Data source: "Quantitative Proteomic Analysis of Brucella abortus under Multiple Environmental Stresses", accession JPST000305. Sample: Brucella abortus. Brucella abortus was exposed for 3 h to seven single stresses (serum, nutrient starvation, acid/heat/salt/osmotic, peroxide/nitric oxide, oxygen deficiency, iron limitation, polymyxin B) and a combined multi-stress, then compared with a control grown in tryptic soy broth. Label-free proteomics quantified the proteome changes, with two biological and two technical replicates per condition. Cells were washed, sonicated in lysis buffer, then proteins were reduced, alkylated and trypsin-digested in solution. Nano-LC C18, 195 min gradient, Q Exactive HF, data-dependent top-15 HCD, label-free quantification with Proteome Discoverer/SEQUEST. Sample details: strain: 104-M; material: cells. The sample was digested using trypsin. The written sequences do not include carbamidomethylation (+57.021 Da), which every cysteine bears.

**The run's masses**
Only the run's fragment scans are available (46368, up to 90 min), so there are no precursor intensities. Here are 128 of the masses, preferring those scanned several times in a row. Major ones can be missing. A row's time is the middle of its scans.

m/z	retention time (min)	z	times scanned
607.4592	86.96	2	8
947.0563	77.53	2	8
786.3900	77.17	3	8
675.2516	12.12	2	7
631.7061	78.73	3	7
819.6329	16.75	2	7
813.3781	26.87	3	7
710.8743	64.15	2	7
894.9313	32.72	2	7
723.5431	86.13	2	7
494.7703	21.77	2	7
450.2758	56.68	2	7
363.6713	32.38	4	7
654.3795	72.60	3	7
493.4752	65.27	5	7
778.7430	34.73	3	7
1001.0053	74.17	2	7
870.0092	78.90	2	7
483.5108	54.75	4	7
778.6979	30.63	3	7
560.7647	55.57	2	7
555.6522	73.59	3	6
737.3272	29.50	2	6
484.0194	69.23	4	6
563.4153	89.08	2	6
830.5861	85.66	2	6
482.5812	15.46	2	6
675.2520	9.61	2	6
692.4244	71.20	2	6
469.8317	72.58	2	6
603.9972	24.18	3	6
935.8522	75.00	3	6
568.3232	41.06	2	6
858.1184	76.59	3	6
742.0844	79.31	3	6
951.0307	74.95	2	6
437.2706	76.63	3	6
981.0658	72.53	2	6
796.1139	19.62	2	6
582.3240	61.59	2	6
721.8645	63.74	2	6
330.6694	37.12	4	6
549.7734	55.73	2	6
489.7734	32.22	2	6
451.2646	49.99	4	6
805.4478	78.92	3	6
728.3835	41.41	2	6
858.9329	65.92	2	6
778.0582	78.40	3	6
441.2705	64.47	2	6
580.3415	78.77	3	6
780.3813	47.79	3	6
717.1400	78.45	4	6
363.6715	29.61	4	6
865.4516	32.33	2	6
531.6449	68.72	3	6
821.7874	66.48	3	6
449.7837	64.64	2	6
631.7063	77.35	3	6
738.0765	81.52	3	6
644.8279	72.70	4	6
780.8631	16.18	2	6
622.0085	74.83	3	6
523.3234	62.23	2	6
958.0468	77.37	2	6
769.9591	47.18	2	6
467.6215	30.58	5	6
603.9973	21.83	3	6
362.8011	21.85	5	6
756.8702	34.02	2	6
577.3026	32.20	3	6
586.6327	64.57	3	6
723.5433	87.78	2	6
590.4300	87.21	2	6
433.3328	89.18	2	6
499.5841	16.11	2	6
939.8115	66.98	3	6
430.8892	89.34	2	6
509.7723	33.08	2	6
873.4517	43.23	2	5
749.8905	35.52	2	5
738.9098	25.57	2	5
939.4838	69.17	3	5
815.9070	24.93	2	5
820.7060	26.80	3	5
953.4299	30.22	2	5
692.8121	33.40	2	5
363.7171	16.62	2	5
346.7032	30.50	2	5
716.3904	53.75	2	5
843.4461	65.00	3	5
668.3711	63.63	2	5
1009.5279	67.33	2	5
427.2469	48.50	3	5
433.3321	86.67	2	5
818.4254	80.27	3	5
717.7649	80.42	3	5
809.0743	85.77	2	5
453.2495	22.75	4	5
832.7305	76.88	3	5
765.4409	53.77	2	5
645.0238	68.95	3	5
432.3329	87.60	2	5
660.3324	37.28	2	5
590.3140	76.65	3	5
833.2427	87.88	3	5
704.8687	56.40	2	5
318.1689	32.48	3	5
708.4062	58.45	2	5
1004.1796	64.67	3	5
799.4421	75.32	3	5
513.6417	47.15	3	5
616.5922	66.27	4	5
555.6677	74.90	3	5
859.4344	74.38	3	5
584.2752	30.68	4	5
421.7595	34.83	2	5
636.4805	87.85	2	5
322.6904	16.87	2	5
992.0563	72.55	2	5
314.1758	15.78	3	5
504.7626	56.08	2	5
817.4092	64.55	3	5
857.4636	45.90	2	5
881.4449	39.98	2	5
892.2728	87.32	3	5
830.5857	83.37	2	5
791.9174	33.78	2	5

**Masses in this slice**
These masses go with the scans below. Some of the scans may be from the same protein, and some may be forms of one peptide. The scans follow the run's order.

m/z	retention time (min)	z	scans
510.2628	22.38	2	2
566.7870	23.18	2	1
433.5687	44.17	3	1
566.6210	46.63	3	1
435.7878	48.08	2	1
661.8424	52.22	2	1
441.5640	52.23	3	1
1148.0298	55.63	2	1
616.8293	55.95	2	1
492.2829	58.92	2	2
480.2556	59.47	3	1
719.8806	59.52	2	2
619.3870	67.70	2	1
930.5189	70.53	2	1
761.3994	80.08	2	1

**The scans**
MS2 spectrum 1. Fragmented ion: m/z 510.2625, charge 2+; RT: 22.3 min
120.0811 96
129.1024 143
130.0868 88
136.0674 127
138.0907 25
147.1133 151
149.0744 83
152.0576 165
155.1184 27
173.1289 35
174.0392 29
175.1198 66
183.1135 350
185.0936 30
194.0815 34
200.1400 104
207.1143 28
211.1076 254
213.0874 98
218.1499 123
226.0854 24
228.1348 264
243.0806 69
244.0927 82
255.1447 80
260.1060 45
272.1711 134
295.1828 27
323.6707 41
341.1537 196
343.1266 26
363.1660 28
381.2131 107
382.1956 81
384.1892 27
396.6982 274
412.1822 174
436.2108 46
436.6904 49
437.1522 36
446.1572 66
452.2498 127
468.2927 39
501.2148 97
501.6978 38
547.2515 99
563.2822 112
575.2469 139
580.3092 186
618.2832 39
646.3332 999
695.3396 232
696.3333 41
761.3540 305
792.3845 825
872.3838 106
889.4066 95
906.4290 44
Fragment ions:
m/z 147.1133: y1 +K
m/z 218.1499: y2 +A
m/z 381.2131: y3 +Y
m/z 452.2498: y4 +A
m/z 580.3092: y5 +Q
m/z 695.3396: y6 +D
m/z 792.3845: y7 +P
m/z 396.6982: y7²⁺
m/z 906.4290: y8 +N
m/z 228.1348: b2 +LN
m/z 129.1024: y1-H2O
m/z 130.0868: y1-NH3
m/z 563.2822: y5-NH3
m/z 889.4066: y8-NH3
m/z 211.1076: b2-NH3
m/z 200.1400: a2
m/z 185.0936: internal PD-CO
m/z 213.0874: internal PD
m/z 244.0927: internal DQ
m/z 363.1660: internal QAY
m/z 412.1822: internal PDQA
m/z 575.2469: internal PDQAY
Candidate: LNPDQAYAK
Probability correct: 0.99
Protein: DNA topoisomerase 4 subunit A (parC, Q57DZ5)

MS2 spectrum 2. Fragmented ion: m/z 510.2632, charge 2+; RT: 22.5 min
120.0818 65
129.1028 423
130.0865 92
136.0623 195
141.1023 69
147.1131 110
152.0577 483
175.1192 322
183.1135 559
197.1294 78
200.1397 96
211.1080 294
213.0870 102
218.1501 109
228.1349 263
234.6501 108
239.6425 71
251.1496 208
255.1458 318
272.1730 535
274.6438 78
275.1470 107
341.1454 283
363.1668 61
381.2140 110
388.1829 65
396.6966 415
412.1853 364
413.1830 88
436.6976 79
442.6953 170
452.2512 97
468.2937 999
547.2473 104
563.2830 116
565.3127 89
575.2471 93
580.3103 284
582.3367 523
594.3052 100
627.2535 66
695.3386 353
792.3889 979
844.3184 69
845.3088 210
Same precursor as scan 1 and at about the same time. Shared peaks include that scan's y1, y2, y3, y4, y5, y6, y7 and y7²⁺.
Fragment ions:
m/z 147.1131: y1 +K
m/z 218.1501: y2 +A
m/z 381.2140: y3 +Y
m/z 452.2512: y4 +A
m/z 580.3103: y5 +Q
m/z 695.3386: y6 +D
m/z 792.3889: y7 +P
m/z 396.6966: y7²⁺
m/z 228.1349: b2 +LN
m/z 129.1028: y1-H2O
m/z 130.0865: y1-NH3
m/z 563.2830: y5-NH3
m/z 388.1829: y7-NH3²⁺
m/z 211.1080: b2-NH3
m/z 200.1397: a2
m/z 341.1454: internal PDQ
m/z 363.1668: internal QAY
m/z 412.1853: internal PDQA
m/z 575.2471: internal PDQAY
Candidate: LNPDQAYAK
Probability correct: 0.99
Protein: DNA topoisomerase 4 subunit A (parC, Q57DZ5)

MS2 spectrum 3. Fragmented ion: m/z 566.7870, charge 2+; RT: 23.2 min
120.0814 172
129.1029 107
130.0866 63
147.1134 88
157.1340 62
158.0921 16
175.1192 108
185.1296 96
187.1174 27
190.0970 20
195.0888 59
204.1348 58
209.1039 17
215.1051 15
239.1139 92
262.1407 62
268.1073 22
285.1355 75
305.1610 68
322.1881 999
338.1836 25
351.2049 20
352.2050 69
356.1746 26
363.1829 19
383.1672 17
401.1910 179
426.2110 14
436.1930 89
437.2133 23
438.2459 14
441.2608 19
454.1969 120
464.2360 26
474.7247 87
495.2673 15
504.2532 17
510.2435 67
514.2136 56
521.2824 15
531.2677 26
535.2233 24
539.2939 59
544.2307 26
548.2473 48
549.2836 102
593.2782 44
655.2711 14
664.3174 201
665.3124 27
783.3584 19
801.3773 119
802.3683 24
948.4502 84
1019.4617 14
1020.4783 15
Fragment ions:
m/z 147.1134: y1 +K
m/z 262.1407: y2 +D
m/z 363.1829: y3 +T
m/z 464.2360: y4 +T
m/z 593.2782: y5 +E
m/z 664.3174: y6 +A
m/z 801.3773: y7 +H
m/z 401.1910: y7²⁺
m/z 948.4502: y8 +F
m/z 474.7247: y8²⁺
m/z 510.2435: y9²⁺ +A
m/z 185.1296: b2 +LA
m/z 129.1029: y1-H2O
m/z 130.0866: y1-NH3
m/z 783.3584: y7-H2O
m/z 157.1340: a2
m/z 356.1746: internal AFH
m/z 120.0814: imm. F
Candidate: LAFHAETTDK
Probability correct: 0.99
Protein: DNA topoisomerase 4 subunit A (parC, Q57DZ5)

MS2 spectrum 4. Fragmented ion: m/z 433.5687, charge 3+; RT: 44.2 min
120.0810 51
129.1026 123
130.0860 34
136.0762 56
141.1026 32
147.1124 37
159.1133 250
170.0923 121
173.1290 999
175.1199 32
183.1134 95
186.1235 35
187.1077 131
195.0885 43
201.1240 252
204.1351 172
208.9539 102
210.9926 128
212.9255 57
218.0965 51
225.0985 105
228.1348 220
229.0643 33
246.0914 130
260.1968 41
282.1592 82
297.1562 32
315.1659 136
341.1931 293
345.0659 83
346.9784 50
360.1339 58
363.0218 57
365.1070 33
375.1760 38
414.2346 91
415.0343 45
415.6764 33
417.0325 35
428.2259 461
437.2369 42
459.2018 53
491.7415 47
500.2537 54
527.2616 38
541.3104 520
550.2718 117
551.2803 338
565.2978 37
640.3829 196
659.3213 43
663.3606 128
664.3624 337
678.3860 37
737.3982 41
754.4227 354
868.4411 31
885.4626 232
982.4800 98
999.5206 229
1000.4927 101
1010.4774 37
Fragment ions:
m/z 147.1124: y1 +K
m/z 204.1351: y2 +G
m/z 341.1931: y3 +H
m/z 428.2259: y4 +S
m/z 541.3104: y5 +L
m/z 640.3829: y6 +V
m/z 754.4227: y7 +N
m/z 885.4626: y8 +M
m/z 500.2537: y9²⁺ +N
m/z 187.1077: b2 +VS
m/z 414.2346: b4 +LN
m/z 659.3213: b6 +MN
m/z 129.1026: y1-H2O
m/z 130.0860: y1-NH3
m/z 186.1235: y2-H2O
m/z 737.3982: y7-NH3
m/z 868.4411: y8-NH3
m/z 982.4800: y9-NH3
m/z 491.7415: y9-NH3²⁺
m/z 527.2616: b5-H2O
m/z 159.1133: a2
m/z 173.1290: internal SL-CO
m/z 183.1134: internal SL-H2O
m/z 195.0885: internal HG
m/z 201.1240: internal SL
m/z 218.0965: internal NM-CO
m/z 225.0985: internal SH
m/z 228.1348: internal LN
m/z 246.0914: internal NM
m/z 297.1562: internal SLN-H2O
m/z 315.1659: internal SLN
m/z 360.1339: internal NMN
m/z 459.2018: internal NMNV
Candidate: VSLNMNVLSHGK
Probability correct: 0.99
Protein: DNA topoisomerase 4 subunit A (parC, Q57DZ5)

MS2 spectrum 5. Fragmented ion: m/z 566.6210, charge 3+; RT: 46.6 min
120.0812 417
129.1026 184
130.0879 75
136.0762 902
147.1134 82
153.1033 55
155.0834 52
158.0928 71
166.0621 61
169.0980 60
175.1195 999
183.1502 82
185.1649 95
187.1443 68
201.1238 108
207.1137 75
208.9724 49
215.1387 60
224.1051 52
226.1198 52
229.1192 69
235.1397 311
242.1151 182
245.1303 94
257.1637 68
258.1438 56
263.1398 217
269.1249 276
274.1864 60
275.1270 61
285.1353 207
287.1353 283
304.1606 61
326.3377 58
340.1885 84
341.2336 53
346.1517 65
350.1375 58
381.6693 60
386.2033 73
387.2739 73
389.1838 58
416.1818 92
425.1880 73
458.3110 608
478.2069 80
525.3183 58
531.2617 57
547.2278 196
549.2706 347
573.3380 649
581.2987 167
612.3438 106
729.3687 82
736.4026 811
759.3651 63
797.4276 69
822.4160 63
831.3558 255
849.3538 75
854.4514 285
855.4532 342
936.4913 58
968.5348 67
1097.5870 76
Fragment ions:
m/z 175.1195: y1 +R
m/z 274.1864: y2 +V
m/z 387.2739: y3 +L
m/z 458.3110: y4 +A
m/z 573.3380: y5 +D
m/z 736.4026: y6 +Y
m/z 285.1353: b2 +FH
m/z 346.1517: b6²⁺
m/z 381.6693: b7²⁺ +A
m/z 425.1880: b8²⁺ +S
m/z 158.0928: y1-NH3
m/z 257.1637: y2-NH3
m/z 581.2987: y11-H2O²⁺
m/z 831.3558: b8-H2O
m/z 416.1818: b8-H2O²⁺
m/z 201.1238: internal SI
m/z 350.1375: internal YDA
m/z 478.2069: internal PHGDA
m/z 120.0812: imm. F
m/z 136.0762: imm. Y
Candidate: FHPHGDASIYDALVR
Probability correct: 0.99
Protein: DNA topoisomerase 4 subunit A (parC, Q57DZ5)
Probably mixed in: FPGSPLELGGQSHLQK (3+, m/z 565.64): y1 147.1134, b2 245.1303, b4 389.1838, y4 525.3183, y5 612.3438, y7 797.4276, y8 854.4514

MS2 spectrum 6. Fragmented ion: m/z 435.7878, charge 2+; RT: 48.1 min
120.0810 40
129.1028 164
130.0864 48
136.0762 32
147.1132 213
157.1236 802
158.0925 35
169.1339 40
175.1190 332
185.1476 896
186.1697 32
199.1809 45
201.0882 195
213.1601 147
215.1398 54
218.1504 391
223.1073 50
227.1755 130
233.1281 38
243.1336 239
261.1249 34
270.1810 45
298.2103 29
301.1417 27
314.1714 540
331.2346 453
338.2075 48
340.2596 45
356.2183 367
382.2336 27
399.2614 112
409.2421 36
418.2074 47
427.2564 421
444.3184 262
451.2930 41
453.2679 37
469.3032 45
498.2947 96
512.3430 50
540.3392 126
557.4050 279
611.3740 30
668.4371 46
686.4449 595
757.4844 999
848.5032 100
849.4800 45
Fragment ions:
m/z 147.1132: y1 +K
m/z 218.1504: y2 +A
m/z 331.2346: y3 +L
m/z 444.3184: y4 +L
m/z 557.4050: y5 +L
m/z 686.4449: y6 +E
m/z 757.4844: y7 +A
m/z 314.1714: b3 +IAE
m/z 427.2564: b4 +L
m/z 540.3392: b5 +L
m/z 129.1028: y1-H2O
m/z 130.0864: y1-NH3
m/z 668.4371: y6-H2O
m/z 409.2421: b4-H2O
m/z 399.2614: a4
m/z 512.3430: a5
m/z 199.1809: internal LL-CO
m/z 201.0882: internal AE
m/z 215.1398: internal EL-CO
m/z 227.1755: internal LL
m/z 243.1336: internal EL
m/z 338.2075: internal ELL-H2O
m/z 340.2596: internal LLL
m/z 356.2183: internal ELL
m/z 469.3032: internal ELLL
Candidate: IAELLLAK
Probability correct: 0.99
Protein: DNA topoisomerase 4 subunit A (parC, Q57DZ5)

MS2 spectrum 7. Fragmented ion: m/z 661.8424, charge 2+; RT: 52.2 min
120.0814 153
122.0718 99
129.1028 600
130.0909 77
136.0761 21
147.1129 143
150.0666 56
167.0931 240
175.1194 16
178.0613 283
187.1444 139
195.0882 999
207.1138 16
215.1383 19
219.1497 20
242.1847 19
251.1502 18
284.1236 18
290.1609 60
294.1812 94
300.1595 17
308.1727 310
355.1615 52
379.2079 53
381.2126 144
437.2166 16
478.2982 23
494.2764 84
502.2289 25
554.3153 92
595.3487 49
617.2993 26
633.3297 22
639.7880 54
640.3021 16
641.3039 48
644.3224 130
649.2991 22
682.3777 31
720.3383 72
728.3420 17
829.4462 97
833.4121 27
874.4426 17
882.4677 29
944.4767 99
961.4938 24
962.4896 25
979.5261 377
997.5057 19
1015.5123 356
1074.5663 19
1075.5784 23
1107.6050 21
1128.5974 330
Fragment ions:
m/z 147.1129: y1 +K
m/z 294.1812: y2 +F
m/z 381.2126: y3 +S
m/z 595.3487: y5 +TL
m/z 682.3777: y6 +S
m/z 829.4462: y7 +F
m/z 944.4767: y8 +D
m/z 1015.5123: y9 +A
m/z 1128.5974: y10 +L
m/z 633.3297: y11²⁺ +H
m/z 195.0882: b2 +GH
m/z 308.1727: b3 +L
m/z 379.2079: b4 +A
m/z 641.3039: b6 +DF
m/z 728.3420: b7 +S
m/z 129.1028: y1-H2O
m/z 997.5057: y9-H2O
m/z 290.1609: b3-H2O
m/z 167.0931: a2
m/z 187.1444: internal TL-CO
m/z 215.1383: internal TL
m/z 251.1502: internal HL
m/z 437.2166: internal HLAD
m/z 120.0814: imm. F
Candidate: GHLADFSTLSFK
Probability correct: 0.99
Protein: DNA topoisomerase 4 subunit A (parC, Q57DZ5)

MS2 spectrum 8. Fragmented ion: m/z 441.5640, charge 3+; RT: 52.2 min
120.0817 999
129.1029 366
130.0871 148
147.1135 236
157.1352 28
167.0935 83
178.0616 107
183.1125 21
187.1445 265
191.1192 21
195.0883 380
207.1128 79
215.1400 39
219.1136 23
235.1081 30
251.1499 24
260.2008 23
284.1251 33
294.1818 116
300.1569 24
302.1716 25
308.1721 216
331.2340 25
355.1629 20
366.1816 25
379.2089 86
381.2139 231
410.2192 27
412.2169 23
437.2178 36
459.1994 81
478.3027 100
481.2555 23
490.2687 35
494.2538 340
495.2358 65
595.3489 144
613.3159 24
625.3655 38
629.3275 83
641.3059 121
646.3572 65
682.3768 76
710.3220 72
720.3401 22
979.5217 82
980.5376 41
Same neutral mass as scan 7, in a different charge state and at about the same time. Recurring here: that scan's b3, b4, b6, y1, y2, y3, y5 and y6.
Fragment ions:
m/z 147.1135: y1 +K
m/z 294.1818: y2 +F
m/z 381.2139: y3 +S
m/z 595.3489: y5 +TL
m/z 682.3768: y6 +S
m/z 195.0883: b2 +GH
m/z 308.1721: b3 +L
m/z 379.2089: b4 +A
m/z 641.3059: b6 +DF
m/z 129.1029: y1-H2O
m/z 130.0871: y1-NH3
m/z 710.3220: b7-H2O
m/z 167.0935: a2
m/z 187.1445: internal TL-CO
m/z 207.1128: internal FS-CO
m/z 215.1400: internal TL
m/z 235.1081: internal FS
m/z 251.1499: internal HL
m/z 300.1569: internal LAD
m/z 302.1716: internal STL
m/z 437.2178: internal HLAD
m/z 120.0817: imm. F
Candidate: GHLADFSTLSFK
Probability correct: 0.99
Protein: DNA topoisomerase 4 subunit A (parC, Q57DZ5)

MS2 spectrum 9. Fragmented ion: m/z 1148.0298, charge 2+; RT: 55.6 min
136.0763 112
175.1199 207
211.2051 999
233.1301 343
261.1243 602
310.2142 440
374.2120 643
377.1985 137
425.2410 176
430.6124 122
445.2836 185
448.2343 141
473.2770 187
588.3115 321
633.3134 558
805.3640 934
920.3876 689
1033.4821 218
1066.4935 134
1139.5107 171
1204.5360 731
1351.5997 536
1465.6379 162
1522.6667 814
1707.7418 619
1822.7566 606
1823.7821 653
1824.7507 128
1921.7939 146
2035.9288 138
Fragment ions:
m/z 175.1199: y1 +R
m/z 377.1985: y3 +AM
m/z 448.2343: y4 +A
m/z 633.3134: y6 +NA
m/z 805.3640: y8 +GD
m/z 920.3876: y9 +D
m/z 1033.4821: y10 +I
m/z 1204.5360: y12 +GN
m/z 1351.5997: y13 +F
m/z 1465.6379: y14 +N
m/z 1522.6667: y15 +G
m/z 1707.7418: y17 +GQ
m/z 1822.7566: y18 +D
m/z 1066.4935: y21²⁺ +PLV
m/z 261.1243: b2 +YP
m/z 374.2120: b3 +L
m/z 473.2770: b4 +V
m/z 588.3115: b5 +D
m/z 233.1301: a2
m/z 445.2836: a4
m/z 1139.5107: prec-NH3²⁺
m/z 310.2142: internal PLV
m/z 425.2410: internal PLVD
m/z 136.0763: imm. Y
Candidate: YPLVDGQGNFGNIDGDNAAAMR
Probability correct: 0.99
Protein: DNA topoisomerase 4 subunit A (parC, Q57DZ5)

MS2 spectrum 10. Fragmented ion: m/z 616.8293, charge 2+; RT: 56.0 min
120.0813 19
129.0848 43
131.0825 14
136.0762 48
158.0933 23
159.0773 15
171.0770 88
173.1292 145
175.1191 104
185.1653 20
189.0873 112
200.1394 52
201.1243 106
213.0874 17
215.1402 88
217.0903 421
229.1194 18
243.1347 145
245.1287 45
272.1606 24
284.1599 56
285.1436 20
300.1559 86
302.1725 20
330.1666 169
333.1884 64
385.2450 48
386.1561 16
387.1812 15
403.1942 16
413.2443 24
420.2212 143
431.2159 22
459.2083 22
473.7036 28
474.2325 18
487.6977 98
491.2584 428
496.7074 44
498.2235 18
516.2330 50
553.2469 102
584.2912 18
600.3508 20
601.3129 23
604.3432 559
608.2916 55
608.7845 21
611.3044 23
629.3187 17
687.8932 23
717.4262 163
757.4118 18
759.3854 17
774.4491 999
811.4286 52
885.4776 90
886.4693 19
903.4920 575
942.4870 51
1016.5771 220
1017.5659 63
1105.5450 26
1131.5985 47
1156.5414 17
Fragment ions:
m/z 175.1191: y1 +R
m/z 333.1884: y3 +GT
m/z 420.2212: y4 +S
m/z 491.2584: y5 +A
m/z 604.3432: y6 +L
m/z 717.4262: y7 +L
m/z 774.4491: y8 +G
m/z 903.4920: y9 +E
m/z 1016.5771: y10 +L
m/z 1131.5985: y11 +D
m/z 330.1666: b3 +TDL
m/z 459.2083: b4 +E
m/z 516.2330: b5 +G
m/z 629.3187: b6 +L
m/z 158.0933: y1-NH3
m/z 403.1942: y4-NH3
m/z 474.2325: y5-NH3
m/z 885.4776: y9-H2O
m/z 886.4693: y9-NH3
m/z 498.2235: b5-H2O
m/z 611.3044: b6-H2O
m/z 189.0873: a2
m/z 302.1725: a3
m/z 431.2159: a4
m/z 131.0825: internal AS-CO
m/z 159.0773: internal AS
m/z 201.1243: internal DL-CO
m/z 215.1402: internal LE-CO
m/z 229.1194: internal DL
m/z 243.1347: internal LE
m/z 272.1606: internal LAS
m/z 300.1559: internal LEG
m/z 385.2450: internal LLAS
Candidate: TDLEGLLASGTR
Probability correct: 0.99
Protein: DNA topoisomerase 4 subunit A (parC, Q57DZ5)

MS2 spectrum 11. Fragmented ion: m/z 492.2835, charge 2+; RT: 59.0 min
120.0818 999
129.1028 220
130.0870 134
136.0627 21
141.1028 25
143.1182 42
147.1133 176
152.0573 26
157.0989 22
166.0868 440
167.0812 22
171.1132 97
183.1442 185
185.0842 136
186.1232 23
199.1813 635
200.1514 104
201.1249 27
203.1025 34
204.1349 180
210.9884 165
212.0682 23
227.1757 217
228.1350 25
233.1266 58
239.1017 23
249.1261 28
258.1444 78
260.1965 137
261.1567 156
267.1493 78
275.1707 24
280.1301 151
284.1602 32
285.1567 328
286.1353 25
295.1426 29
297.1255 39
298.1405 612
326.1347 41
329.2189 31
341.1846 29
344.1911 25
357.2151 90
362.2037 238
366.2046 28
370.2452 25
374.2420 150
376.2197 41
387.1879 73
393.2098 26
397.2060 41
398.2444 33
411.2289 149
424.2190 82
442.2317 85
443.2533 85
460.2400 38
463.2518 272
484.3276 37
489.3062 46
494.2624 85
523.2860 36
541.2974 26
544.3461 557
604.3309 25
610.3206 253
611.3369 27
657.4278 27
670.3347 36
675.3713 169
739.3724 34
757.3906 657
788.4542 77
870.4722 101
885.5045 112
Fragment ions:
m/z 147.1133: y1 +K
m/z 204.1349: y2 +G
m/z 261.1567: y3 +G
m/z 362.2037: y4 +T
m/z 463.2518: y5 +T
m/z 610.3206: y6 +F
m/z 757.3906: y7 +F
m/z 870.4722: y8 +L
m/z 227.1757: b2 +LL
m/z 374.2420: b3 +F
m/z 129.1028: y1-H2O
m/z 130.0870: y1-NH3
m/z 186.1232: y2-H2O
m/z 344.1911: y4-H2O
m/z 739.3724: y7-H2O
m/z 199.1813: a2
m/z 203.1025: internal TT
m/z 249.1261: internal FT
m/z 267.1493: internal FF-CO
m/z 295.1426: internal FF
m/z 120.0818: imm. F
Candidate: LLFFTTGGK
Probability correct: 0.99
Protein: DNA topoisomerase 4 subunit A (parC, Q57DZ5)

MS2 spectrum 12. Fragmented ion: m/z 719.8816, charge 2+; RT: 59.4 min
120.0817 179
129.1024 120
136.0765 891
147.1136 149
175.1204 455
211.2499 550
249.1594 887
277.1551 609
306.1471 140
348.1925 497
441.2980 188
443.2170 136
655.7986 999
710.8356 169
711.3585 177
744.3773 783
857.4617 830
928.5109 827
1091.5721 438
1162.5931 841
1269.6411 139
Fragment ions:
m/z 175.1204: y1 +R
m/z 443.2170: y3 +MH
m/z 744.3773: y6 +STI
m/z 857.4617: y7 +L
m/z 928.5109: y8 +A
m/z 1091.5721: y9 +Y
m/z 1162.5931: y10 +A
m/z 277.1551: b2 +YL
m/z 348.1925: b3 +A
m/z 249.1594: a2
m/z 711.3585: prec-NH3²⁺
m/z 306.1471: internal AYA
m/z 136.0765: imm. Y
Candidate: YLAYALSTIMHR
Probability correct: 0.99
Protein: DNA topoisomerase 4 subunit A (parC, Q57DZ5)

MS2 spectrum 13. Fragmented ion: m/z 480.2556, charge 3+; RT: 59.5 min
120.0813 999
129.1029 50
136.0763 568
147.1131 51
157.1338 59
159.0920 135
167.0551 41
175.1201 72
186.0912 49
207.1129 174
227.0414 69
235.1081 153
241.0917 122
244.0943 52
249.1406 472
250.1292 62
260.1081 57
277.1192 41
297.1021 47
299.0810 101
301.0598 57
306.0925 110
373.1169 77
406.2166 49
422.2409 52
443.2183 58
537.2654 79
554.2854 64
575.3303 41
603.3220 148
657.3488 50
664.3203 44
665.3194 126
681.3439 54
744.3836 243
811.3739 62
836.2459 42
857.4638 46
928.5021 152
Same neutral mass as scan 12, in a different charge state and at about the same time. Shared peaks include that scan's y1, y3, y6, y7 and y8.
Fragment ions:
m/z 175.1201: y1 +R
m/z 443.2183: y3 +MH
m/z 657.3488: y5 +TI
m/z 744.3836: y6 +S
m/z 857.4638: y7 +L
m/z 928.5021: y8 +A
m/z 136.0763: imm. Y
Candidate: YLAYALSTIMHR
Probability correct: 0.98
Protein: DNA topoisomerase 4 subunit A (parC, Q57DZ5)

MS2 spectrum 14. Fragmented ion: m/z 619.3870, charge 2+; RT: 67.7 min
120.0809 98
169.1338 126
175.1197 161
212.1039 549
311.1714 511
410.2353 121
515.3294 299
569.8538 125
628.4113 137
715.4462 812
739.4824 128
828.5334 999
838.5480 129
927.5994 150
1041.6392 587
Fragment ions:
m/z 175.1197: y1 +R
m/z 515.3294: y5
m/z 628.4113: y6 +L
m/z 715.4462: y7 +S
m/z 828.5334: y8 +L
m/z 927.5994: y9 +V
m/z 1041.6392: y10 +N
m/z 569.8538: y11²⁺ +P
m/z 311.1714: b3 +VPN
m/z 410.2353: b4 +V
m/z 169.1338: a2
m/z 212.1039: internal PN
Candidate: VPNVLSLGAVLR
Probability correct: 0.99
Protein: DNA topoisomerase 4 subunit A (parC, Q57DZ5)

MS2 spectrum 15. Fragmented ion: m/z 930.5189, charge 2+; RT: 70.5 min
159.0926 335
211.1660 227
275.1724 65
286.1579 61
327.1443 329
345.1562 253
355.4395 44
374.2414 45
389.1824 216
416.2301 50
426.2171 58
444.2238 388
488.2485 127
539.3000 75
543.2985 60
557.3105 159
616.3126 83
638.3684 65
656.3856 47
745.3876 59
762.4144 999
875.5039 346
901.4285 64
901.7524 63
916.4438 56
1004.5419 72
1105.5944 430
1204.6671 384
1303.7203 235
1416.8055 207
Fragment ions:
m/z 275.1724: y2 +QK
m/z 374.2414: y3 +V
m/z 762.4144: y6 +PYQ
m/z 875.5039: y7 +I
m/z 1004.5419: y8 +E
m/z 1105.5944: y9 +T
m/z 1204.6671: y10 +V
m/z 1303.7203: y11 +V
m/z 1416.8055: y12 +I
m/z 345.1562: b3 +GTW
m/z 444.2238: b4 +V
m/z 557.3105: b5 +I
m/z 656.3856: b6 +V
m/z 745.3876: y6-NH3
m/z 327.1443: b3-H2O
m/z 426.2171: b4-H2O
m/z 539.3000: b5-H2O
m/z 638.3684: b6-H2O
m/z 416.2301: a4
m/z 286.1579: internal WV
m/z 389.1824: internal PYQ
m/z 488.2485: internal PYQV
m/z 616.3126: internal PYQVQ
m/z 159.0926: imm. W
Candidate: GTWVIVVTEIPYQVQK
Probability correct: 0.99
Protein: DNA topoisomerase 4 subunit A (parC, Q57DZ5)

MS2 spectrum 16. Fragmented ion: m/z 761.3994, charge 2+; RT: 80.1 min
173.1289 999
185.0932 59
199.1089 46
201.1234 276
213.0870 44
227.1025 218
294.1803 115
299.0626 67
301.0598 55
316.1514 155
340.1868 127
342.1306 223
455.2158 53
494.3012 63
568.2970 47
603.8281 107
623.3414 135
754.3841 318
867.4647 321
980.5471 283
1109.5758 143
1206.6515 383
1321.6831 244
Fragment ions:
m/z 294.1803: y2 +FK
m/z 494.3012: y4 +SL
m/z 623.3414: y5 +E
m/z 754.3841: y6 +M
m/z 867.4647: y7 +L
m/z 980.5471: y8 +L
m/z 1109.5758: y9 +E
m/z 1206.6515: y10 +P
m/z 603.8281: y10²⁺
m/z 1321.6831: y11 +D
m/z 201.1234: b2 +TV
m/z 316.1514: b3 +D
m/z 173.1289: a2
m/z 185.0932: internal DP-CO
m/z 199.1089: internal PE-CO
m/z 213.0870: internal DP
m/z 227.1025: internal PE
m/z 340.1868: internal PEL
m/z 342.1306: internal DPE
m/z 455.2158: internal DPEL
Candidate: TVDPELLMESLFK
Probability correct: 0.99
Protein: DNA topoisomerase 4 subunit A (parC, Q57DZ5)

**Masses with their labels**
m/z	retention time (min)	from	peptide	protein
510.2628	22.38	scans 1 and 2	LNPDQAYAK	parC
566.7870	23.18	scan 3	LAFHAETTDK	parC
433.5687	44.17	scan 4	VSLNMNVLSHGK	parC
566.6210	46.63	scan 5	FHPHGDASIYDALVR	parC
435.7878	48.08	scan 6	IAELLLAK	parC
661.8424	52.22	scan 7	GHLADFSTLSFK	parC
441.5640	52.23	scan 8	GHLADFSTLSFK	parC
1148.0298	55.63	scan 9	YPLVDGQGNFGNIDGDNAAAMR	parC
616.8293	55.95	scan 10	TDLEGLLASGTR	parC
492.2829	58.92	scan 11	LLFFTTGGK	parC
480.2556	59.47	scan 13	YLAYALSTIMHR	parC
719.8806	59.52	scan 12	YLAYALSTIMHR	parC
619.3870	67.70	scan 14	VPNVLSLGAVLR	parC
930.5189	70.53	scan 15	GTWVIVVTEIPYQVQK	parC
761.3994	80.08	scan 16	TVDPELLMESLFK	parC

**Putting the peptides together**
- Scans 1, 2, 3, 4, 5, 6, 7, 8, 9, 10, 11, 12, 13, 14, 15 and 16: 13 peptides of DNA topoisomerase 4 subunit A (parC, Q57DZ5). These scans cover residues 28-39, 64-72, 84-98, 107-128, 284-299, 306-313, 339-351, 359-382, 479-490, 555-566 and 573-591 of its 770 residues.